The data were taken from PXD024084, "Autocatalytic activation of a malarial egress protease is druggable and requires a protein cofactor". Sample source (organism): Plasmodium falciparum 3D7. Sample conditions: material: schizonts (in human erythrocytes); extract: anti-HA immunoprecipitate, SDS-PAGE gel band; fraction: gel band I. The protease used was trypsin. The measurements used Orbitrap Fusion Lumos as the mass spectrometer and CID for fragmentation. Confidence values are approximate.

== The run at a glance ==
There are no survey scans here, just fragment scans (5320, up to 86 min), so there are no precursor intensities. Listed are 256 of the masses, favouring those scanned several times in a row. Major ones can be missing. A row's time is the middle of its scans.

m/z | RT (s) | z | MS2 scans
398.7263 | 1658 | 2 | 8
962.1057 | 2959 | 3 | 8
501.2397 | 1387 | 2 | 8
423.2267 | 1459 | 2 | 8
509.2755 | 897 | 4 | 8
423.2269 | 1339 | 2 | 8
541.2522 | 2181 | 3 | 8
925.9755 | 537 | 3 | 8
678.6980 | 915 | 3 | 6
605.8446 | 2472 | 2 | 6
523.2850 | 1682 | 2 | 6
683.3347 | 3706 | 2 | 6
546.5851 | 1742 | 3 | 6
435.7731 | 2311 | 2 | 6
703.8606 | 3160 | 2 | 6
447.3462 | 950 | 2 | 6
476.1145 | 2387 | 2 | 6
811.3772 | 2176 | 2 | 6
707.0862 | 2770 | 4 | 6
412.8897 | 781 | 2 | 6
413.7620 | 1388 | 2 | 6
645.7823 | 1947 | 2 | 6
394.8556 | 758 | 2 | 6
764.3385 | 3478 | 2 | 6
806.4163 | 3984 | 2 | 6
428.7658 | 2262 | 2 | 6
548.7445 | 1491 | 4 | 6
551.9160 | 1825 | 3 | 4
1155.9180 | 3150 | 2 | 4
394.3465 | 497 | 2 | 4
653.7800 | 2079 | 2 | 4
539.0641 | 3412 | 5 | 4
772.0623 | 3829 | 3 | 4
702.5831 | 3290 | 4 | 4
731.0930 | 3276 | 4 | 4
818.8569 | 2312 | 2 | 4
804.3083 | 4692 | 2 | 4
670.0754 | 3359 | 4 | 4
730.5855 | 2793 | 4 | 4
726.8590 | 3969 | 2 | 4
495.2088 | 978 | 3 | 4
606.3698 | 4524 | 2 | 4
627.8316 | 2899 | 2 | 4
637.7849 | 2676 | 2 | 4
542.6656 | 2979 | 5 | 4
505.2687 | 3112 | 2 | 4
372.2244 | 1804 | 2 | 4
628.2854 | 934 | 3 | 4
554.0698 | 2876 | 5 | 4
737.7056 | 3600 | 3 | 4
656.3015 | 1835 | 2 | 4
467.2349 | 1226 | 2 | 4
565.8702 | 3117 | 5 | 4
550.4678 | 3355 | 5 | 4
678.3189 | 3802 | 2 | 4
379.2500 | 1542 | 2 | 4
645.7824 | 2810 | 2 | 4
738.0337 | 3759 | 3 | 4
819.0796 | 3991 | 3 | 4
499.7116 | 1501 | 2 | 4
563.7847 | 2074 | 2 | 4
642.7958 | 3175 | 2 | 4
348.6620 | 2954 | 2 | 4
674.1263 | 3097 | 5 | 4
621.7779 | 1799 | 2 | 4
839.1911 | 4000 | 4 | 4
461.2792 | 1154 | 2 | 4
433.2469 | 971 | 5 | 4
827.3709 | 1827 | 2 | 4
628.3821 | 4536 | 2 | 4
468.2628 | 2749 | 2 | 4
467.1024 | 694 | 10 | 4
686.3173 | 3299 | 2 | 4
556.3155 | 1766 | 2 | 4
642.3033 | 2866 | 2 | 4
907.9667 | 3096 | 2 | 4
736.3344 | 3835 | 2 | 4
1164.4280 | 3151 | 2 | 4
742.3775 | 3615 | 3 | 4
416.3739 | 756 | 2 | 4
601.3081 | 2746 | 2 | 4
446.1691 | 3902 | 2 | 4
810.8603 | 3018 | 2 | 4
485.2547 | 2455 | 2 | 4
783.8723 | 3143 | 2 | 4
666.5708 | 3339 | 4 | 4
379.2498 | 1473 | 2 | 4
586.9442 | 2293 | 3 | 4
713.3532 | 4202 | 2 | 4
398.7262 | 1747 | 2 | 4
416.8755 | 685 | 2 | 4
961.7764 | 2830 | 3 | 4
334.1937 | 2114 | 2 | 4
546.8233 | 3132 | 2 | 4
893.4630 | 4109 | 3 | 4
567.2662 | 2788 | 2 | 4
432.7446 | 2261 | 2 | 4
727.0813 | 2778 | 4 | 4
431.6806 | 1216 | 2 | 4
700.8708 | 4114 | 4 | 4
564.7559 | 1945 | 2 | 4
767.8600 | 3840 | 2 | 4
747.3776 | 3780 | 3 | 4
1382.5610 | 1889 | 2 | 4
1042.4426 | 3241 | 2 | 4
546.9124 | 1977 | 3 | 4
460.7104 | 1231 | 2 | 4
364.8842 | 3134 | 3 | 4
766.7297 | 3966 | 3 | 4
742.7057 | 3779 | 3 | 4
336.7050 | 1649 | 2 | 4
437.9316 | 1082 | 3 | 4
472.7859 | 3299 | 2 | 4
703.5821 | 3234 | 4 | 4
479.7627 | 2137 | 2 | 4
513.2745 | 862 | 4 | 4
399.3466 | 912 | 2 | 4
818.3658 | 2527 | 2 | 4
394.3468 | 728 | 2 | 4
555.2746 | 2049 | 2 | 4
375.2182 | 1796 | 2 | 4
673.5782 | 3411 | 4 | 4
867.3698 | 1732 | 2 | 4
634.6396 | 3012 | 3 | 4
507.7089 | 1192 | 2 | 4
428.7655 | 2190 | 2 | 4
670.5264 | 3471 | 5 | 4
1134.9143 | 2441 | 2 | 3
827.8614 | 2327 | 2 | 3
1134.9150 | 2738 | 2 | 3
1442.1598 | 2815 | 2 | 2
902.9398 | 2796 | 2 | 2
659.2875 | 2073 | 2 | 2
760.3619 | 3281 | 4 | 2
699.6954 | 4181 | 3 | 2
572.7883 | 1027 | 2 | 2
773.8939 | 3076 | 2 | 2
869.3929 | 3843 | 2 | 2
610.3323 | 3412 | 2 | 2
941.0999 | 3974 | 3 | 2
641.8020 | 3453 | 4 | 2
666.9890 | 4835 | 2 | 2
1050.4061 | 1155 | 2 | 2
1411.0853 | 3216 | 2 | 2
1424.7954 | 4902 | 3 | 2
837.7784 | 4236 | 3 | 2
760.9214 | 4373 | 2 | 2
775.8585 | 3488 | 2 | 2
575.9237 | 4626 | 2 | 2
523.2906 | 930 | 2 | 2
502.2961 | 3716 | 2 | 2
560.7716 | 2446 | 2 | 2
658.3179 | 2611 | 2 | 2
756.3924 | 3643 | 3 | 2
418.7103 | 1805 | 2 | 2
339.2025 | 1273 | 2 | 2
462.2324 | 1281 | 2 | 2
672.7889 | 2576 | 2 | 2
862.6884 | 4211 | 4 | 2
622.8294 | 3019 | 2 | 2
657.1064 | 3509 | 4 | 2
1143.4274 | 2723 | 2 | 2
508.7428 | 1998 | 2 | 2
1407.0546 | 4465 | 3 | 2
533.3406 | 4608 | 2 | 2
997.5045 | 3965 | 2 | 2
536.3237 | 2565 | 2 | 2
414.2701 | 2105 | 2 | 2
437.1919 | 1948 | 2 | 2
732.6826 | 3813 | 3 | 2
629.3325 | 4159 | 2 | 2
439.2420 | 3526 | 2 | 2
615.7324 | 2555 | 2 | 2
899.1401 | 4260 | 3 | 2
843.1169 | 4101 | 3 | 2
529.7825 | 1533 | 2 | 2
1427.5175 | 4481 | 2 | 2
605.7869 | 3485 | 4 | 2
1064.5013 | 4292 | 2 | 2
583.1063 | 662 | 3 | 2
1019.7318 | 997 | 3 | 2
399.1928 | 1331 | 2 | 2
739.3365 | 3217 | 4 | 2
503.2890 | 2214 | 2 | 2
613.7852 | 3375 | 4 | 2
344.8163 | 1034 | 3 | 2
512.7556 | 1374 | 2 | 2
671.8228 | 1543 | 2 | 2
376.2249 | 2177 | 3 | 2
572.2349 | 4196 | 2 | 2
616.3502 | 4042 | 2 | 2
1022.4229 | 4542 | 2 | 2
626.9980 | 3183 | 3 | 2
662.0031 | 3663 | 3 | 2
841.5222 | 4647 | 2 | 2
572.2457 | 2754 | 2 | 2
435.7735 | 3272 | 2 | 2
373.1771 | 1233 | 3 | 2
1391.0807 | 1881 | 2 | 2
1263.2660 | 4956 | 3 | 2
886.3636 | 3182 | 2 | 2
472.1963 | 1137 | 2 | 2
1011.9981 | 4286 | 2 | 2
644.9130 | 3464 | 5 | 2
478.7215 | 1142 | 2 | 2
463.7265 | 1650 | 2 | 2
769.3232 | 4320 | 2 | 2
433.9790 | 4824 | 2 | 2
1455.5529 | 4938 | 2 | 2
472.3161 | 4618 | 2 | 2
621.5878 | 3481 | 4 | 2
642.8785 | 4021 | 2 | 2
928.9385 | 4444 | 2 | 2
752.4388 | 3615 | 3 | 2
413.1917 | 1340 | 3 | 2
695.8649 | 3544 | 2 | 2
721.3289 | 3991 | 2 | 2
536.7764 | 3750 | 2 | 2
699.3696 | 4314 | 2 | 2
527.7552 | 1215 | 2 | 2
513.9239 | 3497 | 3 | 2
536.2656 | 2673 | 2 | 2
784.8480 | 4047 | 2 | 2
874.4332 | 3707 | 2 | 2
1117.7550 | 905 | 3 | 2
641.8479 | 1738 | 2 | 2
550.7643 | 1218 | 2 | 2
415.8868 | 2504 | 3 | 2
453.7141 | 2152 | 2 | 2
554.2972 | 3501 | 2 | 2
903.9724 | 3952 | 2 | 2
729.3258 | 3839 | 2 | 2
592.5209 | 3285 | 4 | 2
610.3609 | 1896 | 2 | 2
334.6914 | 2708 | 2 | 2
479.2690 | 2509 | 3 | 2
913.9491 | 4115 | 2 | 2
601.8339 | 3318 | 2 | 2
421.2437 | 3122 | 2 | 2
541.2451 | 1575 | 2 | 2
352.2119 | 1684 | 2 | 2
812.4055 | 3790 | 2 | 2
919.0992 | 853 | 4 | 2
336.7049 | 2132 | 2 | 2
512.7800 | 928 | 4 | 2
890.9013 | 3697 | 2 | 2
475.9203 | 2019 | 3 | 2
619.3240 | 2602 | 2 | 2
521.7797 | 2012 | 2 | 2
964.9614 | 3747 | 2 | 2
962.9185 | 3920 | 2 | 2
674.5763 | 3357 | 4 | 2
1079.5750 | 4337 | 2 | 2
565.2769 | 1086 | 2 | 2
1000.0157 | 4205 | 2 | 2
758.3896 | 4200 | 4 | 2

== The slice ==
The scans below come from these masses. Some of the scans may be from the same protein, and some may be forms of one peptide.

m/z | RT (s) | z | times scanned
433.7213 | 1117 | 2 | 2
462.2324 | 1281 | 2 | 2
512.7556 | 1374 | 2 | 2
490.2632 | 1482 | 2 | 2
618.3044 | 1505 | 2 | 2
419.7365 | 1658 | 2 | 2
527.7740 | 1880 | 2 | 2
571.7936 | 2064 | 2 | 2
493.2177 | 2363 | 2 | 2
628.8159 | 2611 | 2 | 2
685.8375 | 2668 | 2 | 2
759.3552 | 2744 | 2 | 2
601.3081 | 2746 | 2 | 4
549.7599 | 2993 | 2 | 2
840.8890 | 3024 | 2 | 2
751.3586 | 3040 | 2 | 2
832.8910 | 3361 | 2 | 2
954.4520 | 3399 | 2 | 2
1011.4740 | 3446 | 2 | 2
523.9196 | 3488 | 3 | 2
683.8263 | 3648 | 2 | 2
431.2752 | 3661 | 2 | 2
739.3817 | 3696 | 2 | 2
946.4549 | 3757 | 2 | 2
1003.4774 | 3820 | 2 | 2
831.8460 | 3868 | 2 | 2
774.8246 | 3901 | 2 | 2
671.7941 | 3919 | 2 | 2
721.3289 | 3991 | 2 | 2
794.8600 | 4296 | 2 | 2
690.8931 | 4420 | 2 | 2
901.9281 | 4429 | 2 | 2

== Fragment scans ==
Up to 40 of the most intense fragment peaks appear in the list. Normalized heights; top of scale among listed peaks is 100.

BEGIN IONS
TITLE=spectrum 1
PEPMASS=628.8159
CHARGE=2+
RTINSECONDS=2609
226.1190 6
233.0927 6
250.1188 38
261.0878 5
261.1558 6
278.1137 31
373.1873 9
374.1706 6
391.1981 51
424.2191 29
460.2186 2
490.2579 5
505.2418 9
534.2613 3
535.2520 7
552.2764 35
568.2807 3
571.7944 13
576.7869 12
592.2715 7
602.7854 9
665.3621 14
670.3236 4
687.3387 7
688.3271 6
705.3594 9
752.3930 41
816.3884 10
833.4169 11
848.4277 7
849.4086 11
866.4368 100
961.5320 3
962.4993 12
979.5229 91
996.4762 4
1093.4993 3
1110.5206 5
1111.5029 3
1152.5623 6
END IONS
Likeliest peptide: NYLNSIQYNK
Certainty: 0.99
Alternative assignments: none
Source protein: Merozoite surface protein MSA180 (PF3D7_1014100, Q8IJQ4)
Fragment ions:
250.12	a2
261.09	b2-NH3
261.16	y2
278.11	b2
373.19	b3-H2O
374.17	b3-NH3
391.20	b3
424.22	y3
490.26	y8++
505.24	b4
535.25	y4-NH3
552.28	y4
571.79	y9++
592.27	b5
665.36	y5
687.34	b6-H2O
688.33	b6-NH3
705.36	b6
752.39	y6
816.39	b7-NH3
833.42	b7
848.43	y7-H2O
849.41	y7-NH3
866.44	y7
962.50	y8-NH3
979.52	y8
996.48	b8
1093.50	b9-NH3
1110.52	b9

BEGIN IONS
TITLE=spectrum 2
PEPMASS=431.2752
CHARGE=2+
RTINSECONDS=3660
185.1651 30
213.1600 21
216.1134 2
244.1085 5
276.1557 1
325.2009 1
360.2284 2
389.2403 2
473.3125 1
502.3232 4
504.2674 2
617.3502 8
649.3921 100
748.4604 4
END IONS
Likeliest peptide: LVFLLEK
Certainty: 0.99
Alternative assignments: none
Source protein: Merozoite surface protein MSA180 (PF3D7_1014100, Q8IJQ4)
Fragment ions:
185.17	a2
213.16	b2
276.16	y2
325.20	y5++
360.23	b3
389.24	y3
473.31	b4
502.32	y4
649.39	y5
748.46	y6

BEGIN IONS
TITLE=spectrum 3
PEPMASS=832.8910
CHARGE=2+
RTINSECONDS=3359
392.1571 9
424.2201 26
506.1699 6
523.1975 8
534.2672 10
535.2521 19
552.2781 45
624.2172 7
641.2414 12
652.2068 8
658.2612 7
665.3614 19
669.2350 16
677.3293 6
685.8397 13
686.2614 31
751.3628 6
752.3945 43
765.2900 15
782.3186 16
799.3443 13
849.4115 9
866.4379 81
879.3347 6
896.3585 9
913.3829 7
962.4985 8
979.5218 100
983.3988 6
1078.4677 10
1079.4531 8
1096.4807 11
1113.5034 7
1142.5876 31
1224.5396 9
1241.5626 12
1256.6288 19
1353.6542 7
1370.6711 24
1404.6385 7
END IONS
Relative to scan 1, the neutral mass is about 408.15 Da heavier. Shared peaks include that scan's y3, y4, y5, y6, y7 and y8. Shifted by that mass: that scan's b2 to 686.26 (b5 here), b3 to 799.34 (b6 here), b4 to 913.38 (b7 here), b6 to 1113.50 (b9 here), b7 to 1241.56 (b10 here).
Likeliest peptide: YMNNYLNSIQYNK
Certainty: 0.99
Alternative assignments: none
Source protein: Merozoite surface protein MSA180 (PF3D7_1014100, Q8IJQ4)
Fragment ions:
392.16	NNY internal
424.22	y3
506.17	b4-NH3
523.20	b4
534.27	y4-H2O
535.25	y4-NH3
552.28	y4
658.26	a5
665.36	y5
669.24	b5-NH3
677.33	y11-NH3++
685.84	y11++
686.26	b5
751.36	y12++
752.39	y6
782.32	b6-NH3
799.34	b6
849.41	y7-NH3
866.44	y7
896.36	b7-NH3
913.38	b7
962.50	y8-NH3
979.52	y8
983.40	b8-NH3
1096.48	b9-NH3
1113.50	b9
1142.59	y9
1224.54	b10-NH3
1241.56	b10
1256.63	y10
1353.65	y11-NH3
1370.67	y11
1404.64	b11

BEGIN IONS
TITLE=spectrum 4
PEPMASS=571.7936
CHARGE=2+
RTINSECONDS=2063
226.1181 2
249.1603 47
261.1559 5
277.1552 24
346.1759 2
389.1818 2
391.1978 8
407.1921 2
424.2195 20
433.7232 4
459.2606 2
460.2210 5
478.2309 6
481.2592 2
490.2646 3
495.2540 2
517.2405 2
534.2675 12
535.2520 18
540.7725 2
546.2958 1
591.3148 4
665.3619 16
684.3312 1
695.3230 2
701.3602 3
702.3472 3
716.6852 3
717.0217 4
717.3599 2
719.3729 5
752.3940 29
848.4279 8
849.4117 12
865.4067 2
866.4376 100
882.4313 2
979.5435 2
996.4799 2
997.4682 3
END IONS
Relative to scan 1, this peptide measures about 114.04 Da lighter. Recurring here: scan 1's y2, y3, y5, y6, y7 and y8++. Shifted by that mass: scan 1's b3 to 277.16 (b2 here), b4 to 391.20 (b3 here), b5 to 478.23 (b4 here), b6 to 591.31 (b5 here), b7 to 719.37 (b6 here).
Likeliest peptide: YLNSIQYNK
Certainty: 0.99
Alternative assignments: none
Source protein: Merozoite surface protein MSA180 (PF3D7_1014100, Q8IJQ4)
Fragment ions:
249.16	a2
261.16	y2
277.16	b2
391.20	b3
407.19	y3-NH3
424.22	y3
433.72	y7++
460.22	b4-H2O
478.23	b4
481.26	y8-H2O++
490.26	y8++
534.27	y4-H2O
535.25	y4-NH3
591.31	b5
665.36	y5
701.36	b6-H2O
702.35	b6-NH3
719.37	b6
752.39	y6
848.43	y7-H2O
849.41	y7-NH3
865.41	b7-NH3
866.44	y7
882.43	b7
996.48	b8

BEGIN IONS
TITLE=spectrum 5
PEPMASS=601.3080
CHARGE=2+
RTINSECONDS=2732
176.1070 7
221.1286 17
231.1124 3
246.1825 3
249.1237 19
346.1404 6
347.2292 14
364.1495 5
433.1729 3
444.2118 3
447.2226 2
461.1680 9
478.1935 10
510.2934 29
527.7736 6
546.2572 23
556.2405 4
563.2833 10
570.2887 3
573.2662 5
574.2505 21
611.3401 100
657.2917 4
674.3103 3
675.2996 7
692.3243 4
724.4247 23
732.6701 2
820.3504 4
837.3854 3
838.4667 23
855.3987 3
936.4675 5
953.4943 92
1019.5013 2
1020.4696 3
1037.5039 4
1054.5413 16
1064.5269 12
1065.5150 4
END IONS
Likeliest peptide: FTDNITYTVK
Certainty: 0.99
Alternative assignments: none
Source protein: Merozoite surface protein MSA180 (PF3D7_1014100, Q8IJQ4)
Fragment ions:
221.13	a2
231.11	b2-H2O
246.18	y2
249.12	b2
346.14	b3-H2O
347.23	y3
364.15	b3
444.21	TDNI internal
461.17	b4-NH3
478.19	b4
510.29	y4
527.77	y9++
573.27	b5-H2O
574.25	b5-NH3
611.34	y5
674.31	b6-H2O
675.30	b6-NH3
692.32	b6
724.42	y6
837.39	b7-H2O
838.47	y7
936.47	y8-NH3
953.49	y8
1037.50	b9-H2O
1054.54	y9

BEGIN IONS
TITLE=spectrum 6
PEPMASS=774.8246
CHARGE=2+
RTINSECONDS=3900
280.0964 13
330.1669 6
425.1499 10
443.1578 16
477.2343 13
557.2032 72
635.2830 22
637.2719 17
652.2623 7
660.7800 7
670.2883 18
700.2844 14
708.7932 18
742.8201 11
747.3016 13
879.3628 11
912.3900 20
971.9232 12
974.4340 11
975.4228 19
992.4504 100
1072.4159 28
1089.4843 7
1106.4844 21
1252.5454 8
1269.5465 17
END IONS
Likeliest peptide: TDLFC(+57.02)QNINYM(+15.99)N
Certainty: 0.99
Alternative assignments: none
Source protein: Merozoite surface protein MSA180 (PF3D7_1014100, Q8IJQ4)
Fragment ions:
280.10	y2
330.17	b3
425.15	y3-H2O
443.16	y3
477.23	b4
557.20	y4
637.27	b5
670.29	y5
747.30	b6-H2O
879.36	b7
912.39	y7
974.43	b8-H2O
975.42	b8-NH3
992.45	b8
1072.42	y8
1089.48	b9-NH3
1106.48	b9
1252.55	b10-NH3
1269.55	b10

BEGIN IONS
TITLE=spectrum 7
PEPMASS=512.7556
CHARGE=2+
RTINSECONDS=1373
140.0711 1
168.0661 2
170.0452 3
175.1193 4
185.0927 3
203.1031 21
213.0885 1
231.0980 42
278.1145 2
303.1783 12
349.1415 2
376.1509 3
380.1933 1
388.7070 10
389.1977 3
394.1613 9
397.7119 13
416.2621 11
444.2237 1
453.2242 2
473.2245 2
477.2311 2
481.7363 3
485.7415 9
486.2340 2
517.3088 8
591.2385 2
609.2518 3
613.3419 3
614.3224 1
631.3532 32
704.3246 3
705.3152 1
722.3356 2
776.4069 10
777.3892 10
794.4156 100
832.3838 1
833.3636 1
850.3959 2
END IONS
Likeliest peptide: TEYNTIQR
Certainty: 0.99
Alternative assignments: none
Source protein: Merozoite surface protein MSA180 (PF3D7_1014100, Q8IJQ4)
Fragment ions:
175.12	y1
203.10	a2
213.09	b2-H2O
231.10	b2
278.11	YN internal
303.18	y2
376.15	b3-H2O
388.71	y6-H2O++
389.20	y6-NH3++
394.16	b3
397.71	y6++
416.26	y3
453.22	y7-H2O++
517.31	y4
591.24	b5-H2O
609.25	b5
613.34	y5-H2O
614.32	y5-NH3
631.35	y5
704.32	b6-H2O
705.32	b6-NH3
722.34	b6
776.41	y6-H2O
777.39	y6-NH3
794.42	y6
832.38	b7-H2O
833.36	b7-NH3
850.40	b7

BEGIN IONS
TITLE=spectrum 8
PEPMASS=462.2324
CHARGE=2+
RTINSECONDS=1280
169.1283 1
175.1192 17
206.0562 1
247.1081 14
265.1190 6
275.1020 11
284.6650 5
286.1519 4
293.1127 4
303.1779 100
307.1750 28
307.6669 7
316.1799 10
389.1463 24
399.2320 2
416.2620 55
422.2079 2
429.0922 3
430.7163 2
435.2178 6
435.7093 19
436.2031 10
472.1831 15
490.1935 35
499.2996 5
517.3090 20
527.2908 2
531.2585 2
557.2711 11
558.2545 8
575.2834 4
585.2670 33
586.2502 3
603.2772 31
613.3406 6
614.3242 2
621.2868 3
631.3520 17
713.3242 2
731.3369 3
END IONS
Against scan 7, the neutral mass is about 101.05 Da lighter. Shared peaks include scan 7's y1, y2, y3, y4 and y5. Moved by the same mass: scan 7's b3 to 293.11 (b2 here), b6 to 621.29 (b5 here).
Likeliest peptide: EYNTIQR
Certainty: 0.99
Alternative assignments: none
Source protein: Merozoite surface protein MSA180 (PF3D7_1014100, Q8IJQ4)
Fragment ions:
175.12	y1
265.12	a2
275.10	b2-H2O
286.15	y2-NH3
293.11	b2
303.18	y2
307.18	y5-H2O++
307.67	y5-NH3++
316.18	y5++
389.15	b3-H2O
399.23	y3-NH3
416.26	y3
490.19	b4-H2O
499.30	y4-H2O
517.31	y4
603.28	b5-H2O
613.34	y5-H2O
614.32	y5-NH3
621.29	b5
631.35	y5
731.34	b6-H2O

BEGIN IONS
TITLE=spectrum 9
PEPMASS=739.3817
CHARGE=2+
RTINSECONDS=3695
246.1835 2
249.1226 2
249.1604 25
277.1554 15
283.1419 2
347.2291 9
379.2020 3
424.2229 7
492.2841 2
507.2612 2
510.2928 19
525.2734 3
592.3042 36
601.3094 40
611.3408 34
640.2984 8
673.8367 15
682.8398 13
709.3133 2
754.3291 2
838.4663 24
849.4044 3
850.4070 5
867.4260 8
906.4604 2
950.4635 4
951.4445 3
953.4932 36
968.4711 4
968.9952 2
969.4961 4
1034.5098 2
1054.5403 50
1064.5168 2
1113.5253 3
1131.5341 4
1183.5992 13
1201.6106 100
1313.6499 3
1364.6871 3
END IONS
Relative to scan 5, this peptide measures about 276.15 Da heavier. The peaks in common include that scan's y2, y3, y4, y5, y7, y8 and y9. Shifted by that mass: scan 5's b2 to 525.27 (b4 here), b3 to 640.30 (b5 here), b6 to 968.47 (b8 here).
Likeliest peptide: IYFTDNITYTVK
Certainty: 0.99
Alternative assignments: none
Source protein: Merozoite surface protein MSA180 (PF3D7_1014100, Q8IJQ4)
Fragment ions:
246.18	y2
249.12	FT internal
249.16	a2
277.16	b2
347.23	y3
424.22	b3
492.28	y4-H2O
507.26	b4-H2O
510.29	y4
525.27	b4
592.30	y10-H2O++
601.31	y10++
611.34	y5
640.30	b5
673.84	y11-H2O++
682.84	y11++
838.47	y7
850.41	b7-NH3
867.43	b7
950.46	b8-H2O
951.44	b8-NH3
953.49	y8
968.47	b8
1054.54	y9
1113.53	b9-H2O
1131.53	b9
1183.60	y10-H2O
1201.61	y10
1313.65	b11-H2O

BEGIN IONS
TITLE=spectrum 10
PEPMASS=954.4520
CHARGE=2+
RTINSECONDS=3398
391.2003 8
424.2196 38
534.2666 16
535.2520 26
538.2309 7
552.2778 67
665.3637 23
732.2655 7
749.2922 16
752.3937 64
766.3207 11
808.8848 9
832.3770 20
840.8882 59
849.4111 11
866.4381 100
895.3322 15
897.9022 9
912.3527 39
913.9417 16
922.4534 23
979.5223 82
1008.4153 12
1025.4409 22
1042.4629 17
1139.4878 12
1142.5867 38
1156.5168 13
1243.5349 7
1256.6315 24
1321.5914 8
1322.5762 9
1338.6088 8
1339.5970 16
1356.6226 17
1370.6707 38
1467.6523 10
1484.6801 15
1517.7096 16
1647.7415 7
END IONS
Relative to scan 3, the neutral mass is about 243.12 Da heavier. Recurring here: scan 3's y4, y5, y6, y7, y8, y9, y10 and y11. Moved by the same mass: scan 3's b4 to 766.32 (b6 here), b6 to 1042.46 (b8 here), b7 to 1156.52 (b9 here), b9 to 1356.62 (b11 here), b10 to 1484.68 (b12 here).
Likeliest peptide: INYM(+15.99)NNYLNSIQYNK
Certainty: 0.99
Alternative assignments: none
Source protein: Merozoite surface protein MSA180 (PF3D7_1014100, Q8IJQ4)
Fragment ions:
391.20	b3
424.22	y3
534.27	y4-H2O
535.25	y4-NH3
538.23	b4
552.28	y4
665.36	y5
749.29	b6-NH3
752.39	y6
766.32	b6
808.88	y13-CH4SO++
832.38	y13-NH3++
840.89	y13++
849.41	y7-NH3
866.44	y7
897.90	y14++
912.35	b7-NH3
922.45	precursor-CH4SO++
979.52	y8
1025.44	b8-NH3
1042.46	b8
1139.49	b9-NH3
1142.59	y9
1156.52	b9
1243.53	b10
1256.63	y10
1338.61	b11-H2O
1339.60	b11-NH3
1356.62	b11
1370.67	y11
1467.65	b12-NH3
1484.68	b12
1517.71	y12
1647.74	b13

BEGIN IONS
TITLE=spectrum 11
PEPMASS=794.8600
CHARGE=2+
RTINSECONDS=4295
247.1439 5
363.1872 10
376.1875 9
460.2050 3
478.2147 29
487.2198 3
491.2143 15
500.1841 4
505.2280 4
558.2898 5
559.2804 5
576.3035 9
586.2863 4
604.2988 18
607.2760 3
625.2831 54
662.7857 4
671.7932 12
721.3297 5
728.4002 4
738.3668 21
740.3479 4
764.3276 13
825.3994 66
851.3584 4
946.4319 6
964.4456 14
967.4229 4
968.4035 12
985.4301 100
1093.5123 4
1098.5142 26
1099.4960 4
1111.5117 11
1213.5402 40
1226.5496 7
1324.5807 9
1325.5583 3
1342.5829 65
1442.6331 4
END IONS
Likeliest peptide: FVEDLC(+57.02)SLFDTDK
Certainty: 0.99
Alternative assignments: none
Source protein: Merozoite surface protein MSA180 (PF3D7_1014100, Q8IJQ4)
Fragment ions:
247.14	b2
363.19	y3
376.19	b3
460.21	y4-H2O
478.21	y4
491.21	b4
576.30	a5
586.29	b5-H2O
604.30	b5
607.28	y10++
625.28	y5
662.79	y11-H2O++
671.79	y11++
721.33	y12++
738.37	y6
764.33	b6
825.40	y7
851.36	b7
946.43	b8-H2O
964.45	b8
967.42	y8-H2O
968.40	y8-NH3
985.43	y8
1093.51	b9-H2O
1098.51	y9
1111.51	b9
1213.54	y10
1226.55	b10
1324.58	y11-H2O
1325.56	y11-NH3
1342.58	y11

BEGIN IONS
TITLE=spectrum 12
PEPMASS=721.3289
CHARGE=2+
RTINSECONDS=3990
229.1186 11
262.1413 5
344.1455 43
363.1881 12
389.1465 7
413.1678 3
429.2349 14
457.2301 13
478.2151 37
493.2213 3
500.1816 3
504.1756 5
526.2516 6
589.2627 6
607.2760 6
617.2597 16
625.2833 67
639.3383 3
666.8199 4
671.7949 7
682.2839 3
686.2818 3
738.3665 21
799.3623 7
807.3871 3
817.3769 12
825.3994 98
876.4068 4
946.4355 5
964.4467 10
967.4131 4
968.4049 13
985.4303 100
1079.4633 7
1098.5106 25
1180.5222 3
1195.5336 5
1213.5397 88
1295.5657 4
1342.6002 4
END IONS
Against scan 11, the neutral mass is about 147.06 Da lighter. The peaks in common include that scan's y5, y6, y7, y8, y9, y10, y10++ and y11++. Moved by the same mass: that scan's b3 to 229.12 (b2 here), b4 to 344.15 (b3 here), b5 to 457.23 (b4 here), b6 to 617.26 (b5 here), b8 to 817.38 (b7 here).
Likeliest peptide: VEDLC(+57.02)SLFDTDK
Certainty: 0.99
Alternative assignments: none
Source protein: Merozoite surface protein MSA180 (PF3D7_1014100, Q8IJQ4)
Fragment ions:
229.12	b2
262.14	y2
344.15	b3
363.19	y3
389.15	DLC(+57.02) internal
429.23	a4
457.23	b4
478.22	y4
493.22	y8++
589.26	a5
607.28	y10++
617.26	b5
625.28	y5
671.79	y11++
686.28	b6-H2O
738.37	y6
799.36	b7-H2O
807.39	y7-H2O
817.38	b7
825.40	y7
946.44	b8-H2O
964.45	b8
967.41	y8-H2O
968.40	y8-NH3
985.43	y8
1079.46	b9
1098.51	y9
1180.52	b10
1195.53	y10-H2O
1213.54	y10

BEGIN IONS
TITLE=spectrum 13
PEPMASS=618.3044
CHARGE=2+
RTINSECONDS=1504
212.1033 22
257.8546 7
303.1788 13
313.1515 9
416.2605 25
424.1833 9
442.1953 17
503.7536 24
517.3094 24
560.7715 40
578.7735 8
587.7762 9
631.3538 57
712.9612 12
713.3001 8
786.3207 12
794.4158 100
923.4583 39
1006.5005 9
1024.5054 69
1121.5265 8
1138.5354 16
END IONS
Relative to scan 7, this peptide measures about 211.10 Da heavier. Shared peaks include that scan's y2, y3, y4, y5 and y6. Moved by the same mass: scan 7's b2 to 442.20 (b4 here).
Likeliest peptide: PNTEYNTIQR
Certainty: 0.99
Alternative assignments: none
Source protein: Merozoite surface protein MSA180 (PF3D7_1014100, Q8IJQ4)
Fragment ions:
212.10	b2
303.18	y2
313.15	b3
416.26	y3
424.18	b4-H2O
442.20	b4
503.75	y8-H2O++
517.31	y4
560.77	y9-H2O++
631.35	y5
794.42	y6
923.46	y7
1006.50	y8-H2O
1024.51	y8
1121.53	y9-NH3
1138.54	y9

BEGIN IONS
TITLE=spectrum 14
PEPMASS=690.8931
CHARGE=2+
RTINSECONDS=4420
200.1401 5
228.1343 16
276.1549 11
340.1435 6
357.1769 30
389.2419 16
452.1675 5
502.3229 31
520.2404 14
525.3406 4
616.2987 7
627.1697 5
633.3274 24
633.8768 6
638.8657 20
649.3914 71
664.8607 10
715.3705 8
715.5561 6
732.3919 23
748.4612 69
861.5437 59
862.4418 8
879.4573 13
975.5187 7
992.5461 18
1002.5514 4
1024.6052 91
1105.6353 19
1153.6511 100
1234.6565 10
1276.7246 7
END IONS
Relative to scan 2, the neutral mass is about 519.24 Da heavier. Recurring here: scan 2's y2, y3, y4, y5 and y6. Moved by the same mass: that scan's b2 to 732.39 (b6 here), b3 to 879.46 (b7 here), b4 to 992.55 (b8 here).
Likeliest peptide: NLEYLVFLLEK
Certainty: 0.99
Alternative assignments: none
Source protein: Merozoite surface protein MSA180 (PF3D7_1014100, Q8IJQ4)
Fragment ions:
200.14	a2
228.13	b2
276.15	y2
357.18	b3
389.24	y3
502.32	y4
520.24	b4
616.30	b5-NH3
633.33	b5
633.88	y10++
649.39	y5
715.37	b6-NH3
732.39	b6
748.46	y6
861.54	y7
862.44	b7-NH3
879.46	b7
975.52	b8-NH3
992.55	b8
1024.61	y8
1105.64	b9
1153.65	y9

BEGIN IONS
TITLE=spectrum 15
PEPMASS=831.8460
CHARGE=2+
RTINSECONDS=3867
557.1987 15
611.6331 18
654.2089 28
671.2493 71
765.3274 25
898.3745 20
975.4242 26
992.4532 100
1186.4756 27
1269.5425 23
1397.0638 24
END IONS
Relative to scan 6, this peptide measures about 114.04 Da heavier. Recurring here: scan 6's b8 and b10. Shifted by that mass: scan 6's y3 to 557.20 (y4 here), y4 to 671.25 (y5 here), y8 to 1186.48 (y9 here).
Likeliest peptide: TDLFC(+57.02)QNINYM(+15.99)NN
Certainty: 0.80
Alternative assignments: something else 0.20
Source protein: Merozoite surface protein MSA180 (PF3D7_1014100, Q8IJQ4), if the peptide is right
Fragment ions:
557.20	y4
654.21	y5-NH3
671.25	y5
765.33	b6
898.37	y7
975.42	b8-NH3
992.45	b8
1186.48	y9
1269.54	b10

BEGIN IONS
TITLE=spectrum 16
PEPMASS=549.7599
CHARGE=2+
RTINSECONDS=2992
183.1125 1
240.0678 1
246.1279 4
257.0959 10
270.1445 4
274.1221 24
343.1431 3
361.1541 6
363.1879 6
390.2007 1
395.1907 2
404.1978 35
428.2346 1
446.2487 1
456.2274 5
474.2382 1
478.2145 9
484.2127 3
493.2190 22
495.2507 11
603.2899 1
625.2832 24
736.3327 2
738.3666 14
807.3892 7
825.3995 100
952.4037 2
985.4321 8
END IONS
Against scan 12, this peptide measures about 343.14 Da lighter. The peaks in common include scan 12's y3, y4, y5, y6, y7, y8 and y8++. Shifted by that mass: scan 12's b5 to 274.12 (b2 here), b7 to 474.24 (b4 here), b9 to 736.33 (b6 here).
Likeliest peptide: LC(+57.02)SLFDTDK
Certainty: 0.99
Alternative assignments: none
Source protein: Merozoite surface protein MSA180 (PF3D7_1014100, Q8IJQ4)
Fragment ions:
246.13	a2
274.12	b2
343.14	b3-H2O
361.15	b3
363.19	y3
404.20	y7-H2O++
456.23	b4-H2O
474.24	b4
478.21	y4
484.21	y8-H2O++
493.22	y8++
603.29	b5-H2O
625.28	y5
736.33	b6
738.37	y6
807.39	y7-H2O
825.40	y7
952.40	b8
985.43	y8

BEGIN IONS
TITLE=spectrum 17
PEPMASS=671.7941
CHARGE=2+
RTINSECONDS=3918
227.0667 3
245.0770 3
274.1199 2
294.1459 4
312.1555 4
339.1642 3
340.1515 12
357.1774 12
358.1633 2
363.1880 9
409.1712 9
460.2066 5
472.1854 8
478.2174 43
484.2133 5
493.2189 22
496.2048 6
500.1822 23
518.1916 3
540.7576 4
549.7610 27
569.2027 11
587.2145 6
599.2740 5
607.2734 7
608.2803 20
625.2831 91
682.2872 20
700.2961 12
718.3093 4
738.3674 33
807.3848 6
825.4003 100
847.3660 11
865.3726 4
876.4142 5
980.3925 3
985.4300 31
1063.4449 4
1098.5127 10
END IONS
Against scan 12, the neutral mass is about 99.07 Da lighter. Recurring here: that scan's y4, y5, y6, y7, y8, y8++, y9 and y10++. Shifted by that mass: that scan's b3 to 245.08 (b2 here), b4 to 358.16 (b3 here), b5 to 518.19 (b4 here), b7 to 718.31 (b6 here), b8 to 865.37 (b7 here).
Likeliest peptide: EDLC(+57.02)SLFDTDK
Certainty: 0.99
Alternative assignments: none
Source protein: Merozoite surface protein MSA180 (PF3D7_1014100, Q8IJQ4)
Fragment ions:
227.07	b2-H2O
245.08	b2
274.12	LC(+57.02) internal
340.15	b3-H2O
358.16	b3
363.19	y3
460.21	y4-H2O
478.22	y4
484.21	y8-H2O++
493.22	y8++
500.18	b4-H2O
518.19	b4
540.76	y9-H2O++
549.76	y9++
587.21	b5-H2O
607.27	y10++
625.28	y5
700.30	b6-H2O
718.31	b6
738.37	y6
807.38	y7-H2O
825.40	y7
847.37	b7-H2O
865.37	b7
985.43	y8
1063.44	b9-H2O
1098.51	y9

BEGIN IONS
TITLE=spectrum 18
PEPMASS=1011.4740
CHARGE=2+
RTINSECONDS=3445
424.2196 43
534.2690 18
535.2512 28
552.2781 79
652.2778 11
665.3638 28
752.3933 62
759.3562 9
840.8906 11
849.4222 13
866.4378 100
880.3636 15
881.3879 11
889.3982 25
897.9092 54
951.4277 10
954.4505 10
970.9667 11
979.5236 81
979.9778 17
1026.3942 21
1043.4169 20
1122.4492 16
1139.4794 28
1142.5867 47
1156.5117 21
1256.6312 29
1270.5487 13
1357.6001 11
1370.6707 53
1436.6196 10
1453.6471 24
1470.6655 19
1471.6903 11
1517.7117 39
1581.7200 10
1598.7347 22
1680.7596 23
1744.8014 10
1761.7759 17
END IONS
Against scan 10, this peptide measures about 114.04 Da heavier. Recurring here: that scan's y7, y8, y9, y10, y11, y12, y13++ and y14++. Moved by the same mass: scan 10's b4 to 652.28 (b5 here), b6 to 880.36 (b7 here), b8 to 1156.51 (b9 here), b9 to 1270.55 (b10 here), b10 to 1357.60 (b11 here).
Likeliest peptide: NINYM(+15.99)NNYLNSIQYNK
Certainty: 0.99
Alternative assignments: none
Source protein: Merozoite surface protein MSA180 (PF3D7_1014100, Q8IJQ4)
Fragment ions:
424.22	y3
534.27	y4-H2O
535.25	y4-NH3
552.28	y4
652.28	b5
665.36	y5
752.39	y6
759.36	y12++
840.89	y13++
866.44	y7
880.36	b7
889.40	y14-NH3++
897.91	y14++
954.45	y15++
979.52	y8
1026.39	b8-NH3
1043.42	b8
1139.48	b9-NH3
1142.59	y9
1156.51	b9
1256.63	y10
1270.55	b10
1357.60	b11
1370.67	y11
1453.65	b12-NH3
1470.67	b12
1517.71	y12
1581.72	b13-NH3
1598.73	b13
1680.76	y13
1761.78	b14

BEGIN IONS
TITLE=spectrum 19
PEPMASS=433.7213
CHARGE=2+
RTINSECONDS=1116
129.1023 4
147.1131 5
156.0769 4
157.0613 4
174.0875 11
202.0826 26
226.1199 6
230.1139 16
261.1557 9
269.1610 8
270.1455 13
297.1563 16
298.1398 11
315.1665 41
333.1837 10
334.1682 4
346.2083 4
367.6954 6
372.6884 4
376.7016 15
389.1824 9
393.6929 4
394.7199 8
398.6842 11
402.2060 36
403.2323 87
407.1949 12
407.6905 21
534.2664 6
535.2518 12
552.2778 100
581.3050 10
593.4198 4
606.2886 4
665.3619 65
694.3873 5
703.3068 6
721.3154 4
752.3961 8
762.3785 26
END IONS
Relative to scan 4, this peptide measures about 276.14 Da lighter. The peaks in common include scan 4's y2, y5 and y6. Moved by the same mass: that scan's b4 to 202.08 (b2 here), b5 to 315.17 (b3 here), b7 to 606.29 (b5 here).
Likeliest peptide: NSIQYNK
Certainty: 0.95
Alternative assignments: none
Source protein: Merozoite surface protein MSA180 (PF3D7_1014100, Q8IJQ4)
Fragment ions:
129.10	y1-H2O
147.11	y1
174.09	a2
202.08	b2
261.16	y2
297.16	b3-H2O
298.14	b3-NH3
315.17	b3
333.18	y5++
367.70	y6-H2O++
376.70	y6++
407.19	y3-NH3
534.27	y4-H2O
535.25	y4-NH3
552.28	y4
606.29	b5
665.36	y5
703.31	b6-NH3
752.40	y6

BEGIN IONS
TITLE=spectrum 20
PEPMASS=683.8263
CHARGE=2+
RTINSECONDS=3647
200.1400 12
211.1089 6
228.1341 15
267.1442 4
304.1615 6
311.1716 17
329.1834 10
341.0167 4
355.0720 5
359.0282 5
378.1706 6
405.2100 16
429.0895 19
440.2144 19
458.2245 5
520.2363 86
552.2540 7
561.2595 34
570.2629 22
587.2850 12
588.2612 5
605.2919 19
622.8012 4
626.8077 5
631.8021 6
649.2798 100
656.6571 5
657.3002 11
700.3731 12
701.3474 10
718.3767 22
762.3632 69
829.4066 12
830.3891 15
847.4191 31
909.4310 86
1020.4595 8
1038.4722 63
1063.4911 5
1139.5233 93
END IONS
Likeliest peptide: NLTEFLEN(+0.98)TER
Certainty: 0.99
Alternative assignments: none
Source protein: Merozoite surface protein MSA180 (PF3D7_1014100, Q8IJQ4)
Fragment ions:
200.14	a2
211.11	b2-NH3
228.13	b2
304.16	y2
311.17	b3-H2O
329.18	b3
405.21	y3
440.21	b4-H2O
458.22	b4
520.24	y4
561.26	y9-H2O++
570.26	y9++
587.29	b5-H2O
588.26	b5-NH3
605.29	b5
626.81	y10++
649.28	y5
700.37	b6-H2O
701.35	b6-NH3
718.38	b6
762.36	y6
829.41	b7-H2O
830.39	b7-NH3
847.42	b7
909.43	y7
1020.46	y8-H2O
1038.47	y8
1063.49	b9
1139.52	y9

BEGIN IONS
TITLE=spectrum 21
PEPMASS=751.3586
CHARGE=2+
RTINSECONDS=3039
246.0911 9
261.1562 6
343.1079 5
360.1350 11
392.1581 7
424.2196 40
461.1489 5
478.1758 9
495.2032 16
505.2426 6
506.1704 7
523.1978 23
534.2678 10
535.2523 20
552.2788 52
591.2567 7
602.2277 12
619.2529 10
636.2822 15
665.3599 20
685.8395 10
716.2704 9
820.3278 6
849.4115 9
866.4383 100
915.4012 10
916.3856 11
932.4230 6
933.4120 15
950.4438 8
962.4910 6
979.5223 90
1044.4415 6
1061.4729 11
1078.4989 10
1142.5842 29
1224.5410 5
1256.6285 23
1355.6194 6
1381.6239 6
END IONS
Compared with scan 3, this peptide measures about 163.06 Da lighter. Shared peaks include that scan's y3, y4, y5, y7, y8, y9, y10 and y11++. Shifted by that mass: scan 3's b4 to 360.14 (b3 here), b5 to 523.20 (b4 here), b6 to 636.28 (b5 here), b9 to 950.44 (b8 here), b10 to 1078.50 (b9 here).
Likeliest peptide: MNNYLNSIQYNK
Certainty: 0.99
Alternative assignments: none
Source protein: Merozoite surface protein MSA180 (PF3D7_1014100, Q8IJQ4)
Fragment ions:
246.09	b2
261.16	y2
343.11	b3-NH3
360.14	b3
392.16	NNY internal
424.22	y3
495.20	a4
505.24	NNYL internal
506.17	b4-NH3
523.20	b4
534.27	y4-H2O
535.25	y4-NH3
552.28	y4
619.25	b5-NH3
636.28	b5
665.36	y5
685.84	y11++
820.33	b7-NH3
849.41	y7-NH3
866.44	y7
932.42	b8-H2O
933.41	b8-NH3
950.44	b8
962.49	y8-NH3
979.52	y8
1061.47	b9-NH3
1078.50	b9
1142.58	y9
1224.54	b10-NH3
1256.63	y10
1355.62	b11

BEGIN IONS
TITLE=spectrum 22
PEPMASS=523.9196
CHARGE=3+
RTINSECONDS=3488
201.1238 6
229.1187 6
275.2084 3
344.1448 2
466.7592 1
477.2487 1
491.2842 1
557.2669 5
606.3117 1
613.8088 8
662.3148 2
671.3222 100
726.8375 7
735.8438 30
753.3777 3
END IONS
Compared with scan 12, the neutral mass is about 128.09 Da heavier. Recurring here: that scan's b2 and b3. Moved by the same mass, divided by the ion's charge: scan 12's y3 to 491.28 (y4 here), y4 to 606.31 (y5 here), y5 to 753.38 (y6 here), y8++ to 557.27 (y9++ here), y10++ to 671.32 (y11++ here).
Likeliest peptide: VEDLC(+57.02)SLFDTDKK
Certainty: 0.99
Alternative assignments: none
Source protein: Merozoite surface protein MSA180 (PF3D7_1014100, Q8IJQ4)
Fragment ions:
201.12	a2
229.12	b2
275.21	y2
344.14	b3
477.25	y8++
491.28	y4
557.27	y9++
606.31	y5
613.81	y10++
662.31	y11-H2O++
671.32	y11++
726.84	y12-H2O++
735.84	y12++
753.38	y6

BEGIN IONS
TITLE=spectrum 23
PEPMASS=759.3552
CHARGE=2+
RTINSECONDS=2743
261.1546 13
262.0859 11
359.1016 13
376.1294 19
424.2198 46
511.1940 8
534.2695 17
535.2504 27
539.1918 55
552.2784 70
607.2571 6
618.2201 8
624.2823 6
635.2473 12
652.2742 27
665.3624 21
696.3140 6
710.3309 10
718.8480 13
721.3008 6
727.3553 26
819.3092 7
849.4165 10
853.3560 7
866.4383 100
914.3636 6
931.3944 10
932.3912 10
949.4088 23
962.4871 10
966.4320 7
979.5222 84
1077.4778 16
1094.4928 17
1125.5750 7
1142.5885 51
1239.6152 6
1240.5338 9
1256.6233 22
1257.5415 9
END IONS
Against scan 21, this peptide measures about 15.99 Da heavier. Recurring here: that scan's y2, y3, y4, y5, y7, y8, y9 and y10. Shifted by that mass: that scan's b2 to 262.09, b3 to 376.13, b4 to 539.19, b5 to 652.27, b8 to 966.43.
Likeliest peptide: M(+15.99)NNYLNSIQYNK
Certainty: 0.99
Alternative assignments: none
Source protein: Merozoite surface protein MSA180 (PF3D7_1014100, Q8IJQ4)
Fragment ions:
261.15	y2
262.09	b2
359.10	b3-NH3
376.13	b3
424.22	y3
511.19	a4
534.27	y4-H2O
535.25	y4-NH3
539.19	b4
552.28	y4
624.28	a5
635.25	b5-NH3
652.27	b5
665.36	y5
727.36	precursor-CH4SO++
849.42	y7-NH3
853.36	b7
866.44	y7
949.41	b8-NH3
962.49	y8-NH3
966.43	b8
979.52	y8
1077.48	b9-NH3
1094.49	b9
1142.59	y9
1240.53	b10-NH3
1256.62	y10

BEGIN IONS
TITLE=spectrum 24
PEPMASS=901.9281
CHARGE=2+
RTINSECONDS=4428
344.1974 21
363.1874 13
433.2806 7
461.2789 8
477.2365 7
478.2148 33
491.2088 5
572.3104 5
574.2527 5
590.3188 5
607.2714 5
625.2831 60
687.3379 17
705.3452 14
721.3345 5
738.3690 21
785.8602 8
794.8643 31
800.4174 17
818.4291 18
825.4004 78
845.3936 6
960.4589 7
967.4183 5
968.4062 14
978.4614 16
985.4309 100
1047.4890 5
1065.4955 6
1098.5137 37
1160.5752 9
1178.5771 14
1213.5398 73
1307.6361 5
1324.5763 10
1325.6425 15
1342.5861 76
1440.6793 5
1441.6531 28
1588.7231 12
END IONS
Relative to scan 11, this peptide measures about 214.14 Da heavier. Shared peaks include scan 11's y6, y7, y8, y9, y10, y10++, y11 and y12++. Shifted by that mass: that scan's b2 to 461.28 (b4 here), b3 to 590.32 (b5 here), b4 to 705.35 (b6 here), b5 to 818.43 (b7 here), b6 to 978.46 (b8 here).
Likeliest peptide: ITFVEDLC(+57.02)SLFDTDK
Certainty: 0.99
Alternative assignments: none
Source protein: Merozoite surface protein MSA180 (PF3D7_1014100, Q8IJQ4)
Fragment ions:
344.20	b3-H2O
363.19	y3
433.28	a4
461.28	b4
477.24	TFVE internal
478.21	y4
572.31	b5-H2O
590.32	b5
607.27	y10++
625.28	y5
687.34	b6-H2O
705.35	b6
721.33	y12++
738.37	y6
785.86	y13-H2O++
794.86	y13++
800.42	b7-H2O
818.43	b7
825.40	y7
845.39	y14++
960.46	b8-H2O
967.42	y8-H2O
968.41	y8-NH3
978.46	b8
985.43	y8
1047.49	b9-H2O
1065.50	b9
1098.51	y9
1160.58	b10-H2O
1178.58	b10
1213.54	y10
1307.64	b11-H2O
1324.58	y11-H2O
1325.64	b11
1342.59	y11
1440.68	b12
1441.65	y12
1588.72	y13

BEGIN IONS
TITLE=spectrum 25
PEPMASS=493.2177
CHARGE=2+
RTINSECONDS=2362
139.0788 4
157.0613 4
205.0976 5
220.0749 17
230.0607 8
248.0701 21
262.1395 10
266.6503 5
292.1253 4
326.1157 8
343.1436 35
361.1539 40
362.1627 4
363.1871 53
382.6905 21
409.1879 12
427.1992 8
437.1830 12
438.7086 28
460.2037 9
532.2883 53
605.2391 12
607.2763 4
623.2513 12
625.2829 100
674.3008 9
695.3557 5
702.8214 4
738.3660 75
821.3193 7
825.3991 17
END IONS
Compared with scan 16, the neutral mass is about 113.08 Da lighter. Shared peaks include that scan's y3, y5, y6 and y7. Shifted by that mass: scan 16's b3 to 248.07 (b2 here), b4 to 361.15 (b3 here), b6 to 623.25 (b5 here).
Likeliest peptide: C(+57.02)SLFDTDK
Certainty: 0.99
Alternative assignments: none
Source protein: Merozoite surface protein MSA180 (PF3D7_1014100, Q8IJQ4)
Fragment ions:
220.07	a2
230.06	b2-H2O
248.07	b2
262.14	y2
343.14	b3-H2O
361.15	b3
363.19	y3
460.20	y4-H2O
605.24	b5-H2O
607.28	y5-H2O
623.25	b5
625.28	y5
738.37	y6
821.32	b7-H2O
825.40	y7

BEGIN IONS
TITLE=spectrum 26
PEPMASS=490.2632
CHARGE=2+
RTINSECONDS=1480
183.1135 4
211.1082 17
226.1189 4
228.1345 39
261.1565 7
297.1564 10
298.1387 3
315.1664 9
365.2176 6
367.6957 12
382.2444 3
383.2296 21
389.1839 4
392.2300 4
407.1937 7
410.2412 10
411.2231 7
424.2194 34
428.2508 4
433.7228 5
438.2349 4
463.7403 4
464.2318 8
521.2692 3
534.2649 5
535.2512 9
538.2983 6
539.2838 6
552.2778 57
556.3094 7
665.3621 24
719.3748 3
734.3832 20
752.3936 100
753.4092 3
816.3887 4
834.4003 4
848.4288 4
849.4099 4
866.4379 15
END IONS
Compared with scan 19, this peptide measures about 113.08 Da heavier. Recurring here: that scan's y2, y4, y5 and y6. Moved by the same mass: scan 19's b2 to 315.17 (b3 here), b3 to 428.25 (b4 here), b5 to 719.37 (b6 here).
Likeliest peptide: LNSIQYNK
Certainty: 0.99
Alternative assignments: none
Source protein: Merozoite surface protein MSA180 (PF3D7_1014100, Q8IJQ4)
Fragment ions:
211.11	b2-NH3
228.13	b2
261.16	y2
297.16	b3-H2O
298.14	b3-NH3
315.17	b3
367.70	y6-H2O++
407.19	y3-NH3
410.24	b4-H2O
411.22	b4-NH3
424.22	y3
428.25	b4
433.72	y7++
534.26	y4-H2O
535.25	y4-NH3
538.30	b5-H2O
539.28	b5-NH3
552.28	y4
556.31	b5
665.36	y5
719.37	b6
734.38	y6-H2O
752.39	y6
816.39	b7-NH3
848.43	y7-H2O
849.41	y7-NH3
866.44	y7

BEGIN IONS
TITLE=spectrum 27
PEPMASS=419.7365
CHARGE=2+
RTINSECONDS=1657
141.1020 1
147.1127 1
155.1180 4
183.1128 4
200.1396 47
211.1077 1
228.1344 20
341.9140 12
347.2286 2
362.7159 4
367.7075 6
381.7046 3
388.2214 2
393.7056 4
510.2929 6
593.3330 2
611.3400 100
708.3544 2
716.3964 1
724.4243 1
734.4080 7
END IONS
Relative to scan 5, this peptide measures about 363.14 Da lighter. The peaks in common include scan 5's y3, y4, y5 and y6.
Likeliest peptide: NITYTVK
Certainty: 0.99
Alternative assignments: none
Source protein: Merozoite surface protein MSA180 (PF3D7_1014100, Q8IJQ4)
Fragment ions:
147.11	y1
200.14	a2
211.11	b2-NH3
228.13	b2
347.23	y3
362.72	y6++
510.29	y4
593.33	y5-H2O
611.34	y5
724.42	y6

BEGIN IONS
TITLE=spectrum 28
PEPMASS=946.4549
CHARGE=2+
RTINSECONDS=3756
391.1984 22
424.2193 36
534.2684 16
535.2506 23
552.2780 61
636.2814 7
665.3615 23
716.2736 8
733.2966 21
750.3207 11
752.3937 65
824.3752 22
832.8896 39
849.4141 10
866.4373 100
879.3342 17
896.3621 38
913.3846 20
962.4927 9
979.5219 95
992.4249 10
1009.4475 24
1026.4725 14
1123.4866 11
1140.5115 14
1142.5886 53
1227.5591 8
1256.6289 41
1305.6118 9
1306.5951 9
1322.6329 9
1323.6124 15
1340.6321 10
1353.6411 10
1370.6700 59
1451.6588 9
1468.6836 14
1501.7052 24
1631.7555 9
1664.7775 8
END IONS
Compared with scan 10, this peptide measures about 15.99 Da lighter. The peaks in common include scan 10's y4, y5, y6, y7, y8, y9, y10 and y11. Shifted by that mass: scan 10's b6 to 750.32, b8 to 1026.47, b9 to 1140.51, b11 to 1340.63, b12 to 1468.68.
Likeliest peptide: INYMNNYLNSIQYNK
Certainty: 0.99
Alternative assignments: none
Source protein: Merozoite surface protein MSA180 (PF3D7_1014100, Q8IJQ4)
Fragment ions:
391.20	b3
424.22	y3
534.27	y4-H2O
535.25	y4-NH3
552.28	y4
636.28	b5
665.36	y5
733.30	b6-NH3
750.32	b6
752.39	y6
824.38	y13-NH3++
832.89	y13++
849.41	y7-NH3
866.44	y7
896.36	b7-NH3
913.38	b7
962.49	y8-NH3
979.52	y8
1009.45	b8-NH3
1026.47	b8
1123.49	b9-NH3
1140.51	b9
1142.59	y9
1256.63	y10
1323.61	b11-NH3
1340.63	b11
1353.64	y11-NH3
1370.67	y11
1451.66	b12-NH3
1468.68	b12
1501.71	y12
1631.76	b13
1664.78	y13

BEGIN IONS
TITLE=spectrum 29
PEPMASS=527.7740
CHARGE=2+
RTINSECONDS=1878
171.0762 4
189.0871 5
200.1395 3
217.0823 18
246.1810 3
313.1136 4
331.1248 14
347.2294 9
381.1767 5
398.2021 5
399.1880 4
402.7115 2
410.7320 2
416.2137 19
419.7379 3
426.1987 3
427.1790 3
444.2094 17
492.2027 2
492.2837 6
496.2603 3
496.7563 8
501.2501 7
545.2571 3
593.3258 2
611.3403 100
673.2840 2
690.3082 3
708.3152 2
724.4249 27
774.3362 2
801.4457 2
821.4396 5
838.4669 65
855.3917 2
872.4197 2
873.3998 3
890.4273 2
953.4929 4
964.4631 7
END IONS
Against scan 5, the neutral mass is about 147.07 Da lighter. The peaks in common include that scan's y2, y3, y5, y6, y7 and y8. Shifted by that mass: that scan's b3 to 217.08 (b2 here), b4 to 331.12 (b3 here), b6 to 545.26 (b5 here).
Likeliest peptide: TDNITYTVK
Certainty: 0.99
Alternative assignments: none
Source protein: Merozoite surface protein MSA180 (PF3D7_1014100, Q8IJQ4)
Fragment ions:
189.09	a2
217.08	b2
246.18	y2
313.11	b3-H2O
331.12	b3
347.23	y3
410.73	y7-H2O++
416.21	a4
419.74	y7++
426.20	b4-H2O
427.18	b4-NH3
444.21	b4
492.28	y4-H2O
545.26	b5
593.33	y5-H2O
611.34	y5
690.31	b6-H2O
708.32	b6
724.42	y6
821.44	y7-NH3
838.47	y7
890.43	b8-H2O
953.49	y8

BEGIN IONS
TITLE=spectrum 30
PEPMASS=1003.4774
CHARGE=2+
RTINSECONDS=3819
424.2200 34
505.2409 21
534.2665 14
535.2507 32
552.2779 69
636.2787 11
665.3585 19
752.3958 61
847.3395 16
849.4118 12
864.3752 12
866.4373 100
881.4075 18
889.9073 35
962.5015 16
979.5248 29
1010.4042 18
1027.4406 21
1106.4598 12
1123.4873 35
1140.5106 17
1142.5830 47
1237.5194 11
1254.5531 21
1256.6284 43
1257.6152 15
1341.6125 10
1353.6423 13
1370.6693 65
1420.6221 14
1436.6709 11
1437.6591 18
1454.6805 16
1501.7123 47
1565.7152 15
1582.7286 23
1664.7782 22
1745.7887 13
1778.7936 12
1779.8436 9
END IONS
Against scan 18, this peptide measures about 15.99 Da lighter. Shared peaks include scan 18's y4, y5, y6, y7, y8, y9, y10 and y11. Shifted by that mass: scan 18's b5 to 636.28, b7 to 864.38, b8 to 1027.44, b9 to 1140.51, b10 to 1254.55.
Likeliest peptide: NINYMNNYLNSIQYNK
Certainty: 0.99
Alternative assignments: none
Source protein: Merozoite surface protein MSA180 (PF3D7_1014100, Q8IJQ4)
Fragment ions:
424.22	y3
505.24	b4
534.27	y4-H2O
535.25	y4-NH3
552.28	y4
636.28	b5
665.36	y5
752.40	y6
847.34	b7-NH3
849.41	y7-NH3
864.38	b7
866.44	y7
881.41	y14-NH3++
889.91	y14++
962.50	y8-NH3
979.52	y8
1010.40	b8-NH3
1027.44	b8
1123.49	b9-NH3
1140.51	b9
1142.58	y9
1237.52	b10-NH3
1254.55	b10
1256.63	y10
1341.61	b11
1353.64	y11-NH3
1370.67	y11
1436.67	b12-H2O
1437.66	b12-NH3
1454.68	b12
1501.71	y12
1565.72	b13-NH3
1582.73	b13
1664.78	y13
1745.79	b14
1778.79	y14

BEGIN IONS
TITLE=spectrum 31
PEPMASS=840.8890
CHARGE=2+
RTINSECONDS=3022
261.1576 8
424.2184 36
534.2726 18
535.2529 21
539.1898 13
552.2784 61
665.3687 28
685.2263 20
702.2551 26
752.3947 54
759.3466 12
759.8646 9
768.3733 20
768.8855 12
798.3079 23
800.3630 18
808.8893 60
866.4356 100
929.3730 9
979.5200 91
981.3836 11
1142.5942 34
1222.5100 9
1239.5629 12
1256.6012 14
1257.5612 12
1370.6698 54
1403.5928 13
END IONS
Compared with scan 3, the neutral mass is about 16.00 Da heavier. Shared peaks include scan 3's y3, y4, y5, y6, y7, y8, y9 and y11. Moved by the same mass, divided by the ion's charge: that scan's b4 to 539.19, b5 to 702.26, b7 to 929.37, b10 to 1257.56, y12++ to 759.35.
Likeliest peptide: YM(+15.99)NNYLNSIQYNK
Certainty: 0.99
Alternative assignments: none
Source protein: Merozoite surface protein MSA180 (PF3D7_1014100, Q8IJQ4)
Fragment ions:
261.16	y2
424.22	y3
535.25	y4-NH3
539.19	b4
552.28	y4
665.37	y5
685.23	b5-NH3
702.26	b5
752.39	y6
759.35	y12++
798.31	b6-NH3
808.89	precursor-CH4SO++
866.44	y7
929.37	b7
979.52	y8
1142.59	y9
1239.56	b10-H2O
1257.56	b10
1370.67	y11
1403.59	b11-NH3

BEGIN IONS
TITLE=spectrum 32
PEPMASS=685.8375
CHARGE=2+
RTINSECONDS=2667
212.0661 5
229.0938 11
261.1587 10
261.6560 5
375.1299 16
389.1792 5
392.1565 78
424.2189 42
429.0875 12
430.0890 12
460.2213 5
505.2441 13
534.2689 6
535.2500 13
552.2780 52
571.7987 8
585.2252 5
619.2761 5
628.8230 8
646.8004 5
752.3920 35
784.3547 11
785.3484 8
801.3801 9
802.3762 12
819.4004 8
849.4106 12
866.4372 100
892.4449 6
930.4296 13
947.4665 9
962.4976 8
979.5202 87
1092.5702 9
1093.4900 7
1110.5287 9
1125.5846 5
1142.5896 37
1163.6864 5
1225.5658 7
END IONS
Relative to scan 1, this peptide measures about 114.04 Da heavier. The peaks in common include scan 1's y2, y3, y4, y6, y7, y8 and y9++. Shifted by that mass: that scan's b2 to 392.16 (b3 here), b3 to 505.24 (b4 here), b4 to 619.28 (b5 here), b6 to 819.40 (b7 here), b7 to 947.47 (b8 here).
Likeliest peptide: NNYLNSIQYNK
Certainty: 0.99
Alternative assignments: none
Source protein: Merozoite surface protein MSA180 (PF3D7_1014100, Q8IJQ4)
Fragment ions:
212.07	b2-NH3
229.09	b2
261.16	y2
375.13	b3-NH3
392.16	b3
424.22	y3
505.24	b4
534.27	y4-H2O
535.25	y4-NH3
552.28	y4
571.80	y9++
619.28	b5
628.82	y10++
752.39	y6
801.38	b7-H2O
802.38	b7-NH3
819.40	b7
849.41	y7-NH3
866.44	y7
930.43	b8-NH3
947.47	b8
962.50	y8-NH3
979.52	y8
1093.49	b9-NH3
1110.53	b9
1142.59	y9

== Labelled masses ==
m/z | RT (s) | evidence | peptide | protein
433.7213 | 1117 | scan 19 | NSIQYNK | Merozoite surface protein MSA180 (Q8IJQ4)
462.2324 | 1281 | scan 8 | EYNTIQR | Merozoite surface protein MSA180 (Q8IJQ4)
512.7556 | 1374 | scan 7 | TEYNTIQR | Merozoite surface protein MSA180 (Q8IJQ4)
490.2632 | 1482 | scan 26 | LNSIQYNK | Merozoite surface protein MSA180 (Q8IJQ4)
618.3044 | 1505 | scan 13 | PNTEYNTIQR | Merozoite surface protein MSA180 (Q8IJQ4)
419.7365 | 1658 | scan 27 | NITYTVK | Merozoite surface protein MSA180 (Q8IJQ4)
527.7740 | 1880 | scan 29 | TDNITYTVK | Merozoite surface protein MSA180 (Q8IJQ4)
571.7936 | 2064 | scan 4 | YLNSIQYNK | Merozoite surface protein MSA180 (Q8IJQ4)
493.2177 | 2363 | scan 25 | C(+57.02)SLFDTDK | Merozoite surface protein MSA180 (Q8IJQ4)
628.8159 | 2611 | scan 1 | NYLNSIQYNK | Merozoite surface protein MSA180 (Q8IJQ4)
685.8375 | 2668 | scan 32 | NNYLNSIQYNK | Merozoite surface protein MSA180 (Q8IJQ4)
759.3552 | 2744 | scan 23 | M(+15.99)NNYLNSIQYNK | Merozoite surface protein MSA180 (Q8IJQ4)
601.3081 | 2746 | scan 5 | FTDNITYTVK | Merozoite surface protein MSA180 (Q8IJQ4)
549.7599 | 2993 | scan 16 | LC(+57.02)SLFDTDK | Merozoite surface protein MSA180 (Q8IJQ4)
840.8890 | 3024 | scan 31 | YM(+15.99)NNYLNSIQYNK | Merozoite surface protein MSA180 (Q8IJQ4)
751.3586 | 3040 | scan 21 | MNNYLNSIQYNK | Merozoite surface protein MSA180 (Q8IJQ4)
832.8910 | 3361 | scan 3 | YMNNYLNSIQYNK | Merozoite surface protein MSA180 (Q8IJQ4)
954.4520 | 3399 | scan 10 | INYM(+15.99)NNYLNSIQYNK | Merozoite surface protein MSA180 (Q8IJQ4)
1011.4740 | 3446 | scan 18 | NINYM(+15.99)NNYLNSIQYNK | Merozoite surface protein MSA180 (Q8IJQ4)
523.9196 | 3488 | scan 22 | VEDLC(+57.02)SLFDTDKK | Merozoite surface protein MSA180 (Q8IJQ4)
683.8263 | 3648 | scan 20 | NLTEFLEN(+0.98)TER | Merozoite surface protein MSA180 (Q8IJQ4)
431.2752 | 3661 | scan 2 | LVFLLEK | Merozoite surface protein MSA180 (Q8IJQ4)
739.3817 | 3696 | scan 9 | IYFTDNITYTVK | Merozoite surface protein MSA180 (Q8IJQ4)
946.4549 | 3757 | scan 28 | INYMNNYLNSIQYNK | Merozoite surface protein MSA180 (Q8IJQ4)
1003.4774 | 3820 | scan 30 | NINYMNNYLNSIQYNK | Merozoite surface protein MSA180 (Q8IJQ4)
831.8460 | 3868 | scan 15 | TDLFC(+57.02)QNINYM(+15.99)NN (uncertain) | Merozoite surface protein MSA180 (Q8IJQ4), if the peptide is right
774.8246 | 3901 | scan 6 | TDLFC(+57.02)QNINYM(+15.99)N | Merozoite surface protein MSA180 (Q8IJQ4)
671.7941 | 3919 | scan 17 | EDLC(+57.02)SLFDTDK | Merozoite surface protein MSA180 (Q8IJQ4)
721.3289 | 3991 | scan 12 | VEDLC(+57.02)SLFDTDK | Merozoite surface protein MSA180 (Q8IJQ4)
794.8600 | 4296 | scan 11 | FVEDLC(+57.02)SLFDTDK | Merozoite surface protein MSA180 (Q8IJQ4)
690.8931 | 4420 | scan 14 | NLEYLVFLLEK | Merozoite surface protein MSA180 (Q8IJQ4)
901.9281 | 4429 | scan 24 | ITFVEDLC(+57.02)SLFDTDK | Merozoite surface protein MSA180 (Q8IJQ4)

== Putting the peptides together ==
- Scans 1, 2, 3, 4, 5, 6, 7, 8, 9, 10, 11, 12, 13, 14, 16, 17, 18, 19, 20, 21, 22, 23, 24, 25, 26, 27, 28, 29, 30, 31 and 32: 27 peptides of Merozoite surface protein MSA180 (PF3D7_1014100, Q8IJQ4). These scans cover residues 1093-1102, 1121-1142, 1157-1168, 1170-1180, 1184-1199 and 1204-1214 of its 1455 residues. Scan 15 may belong here too.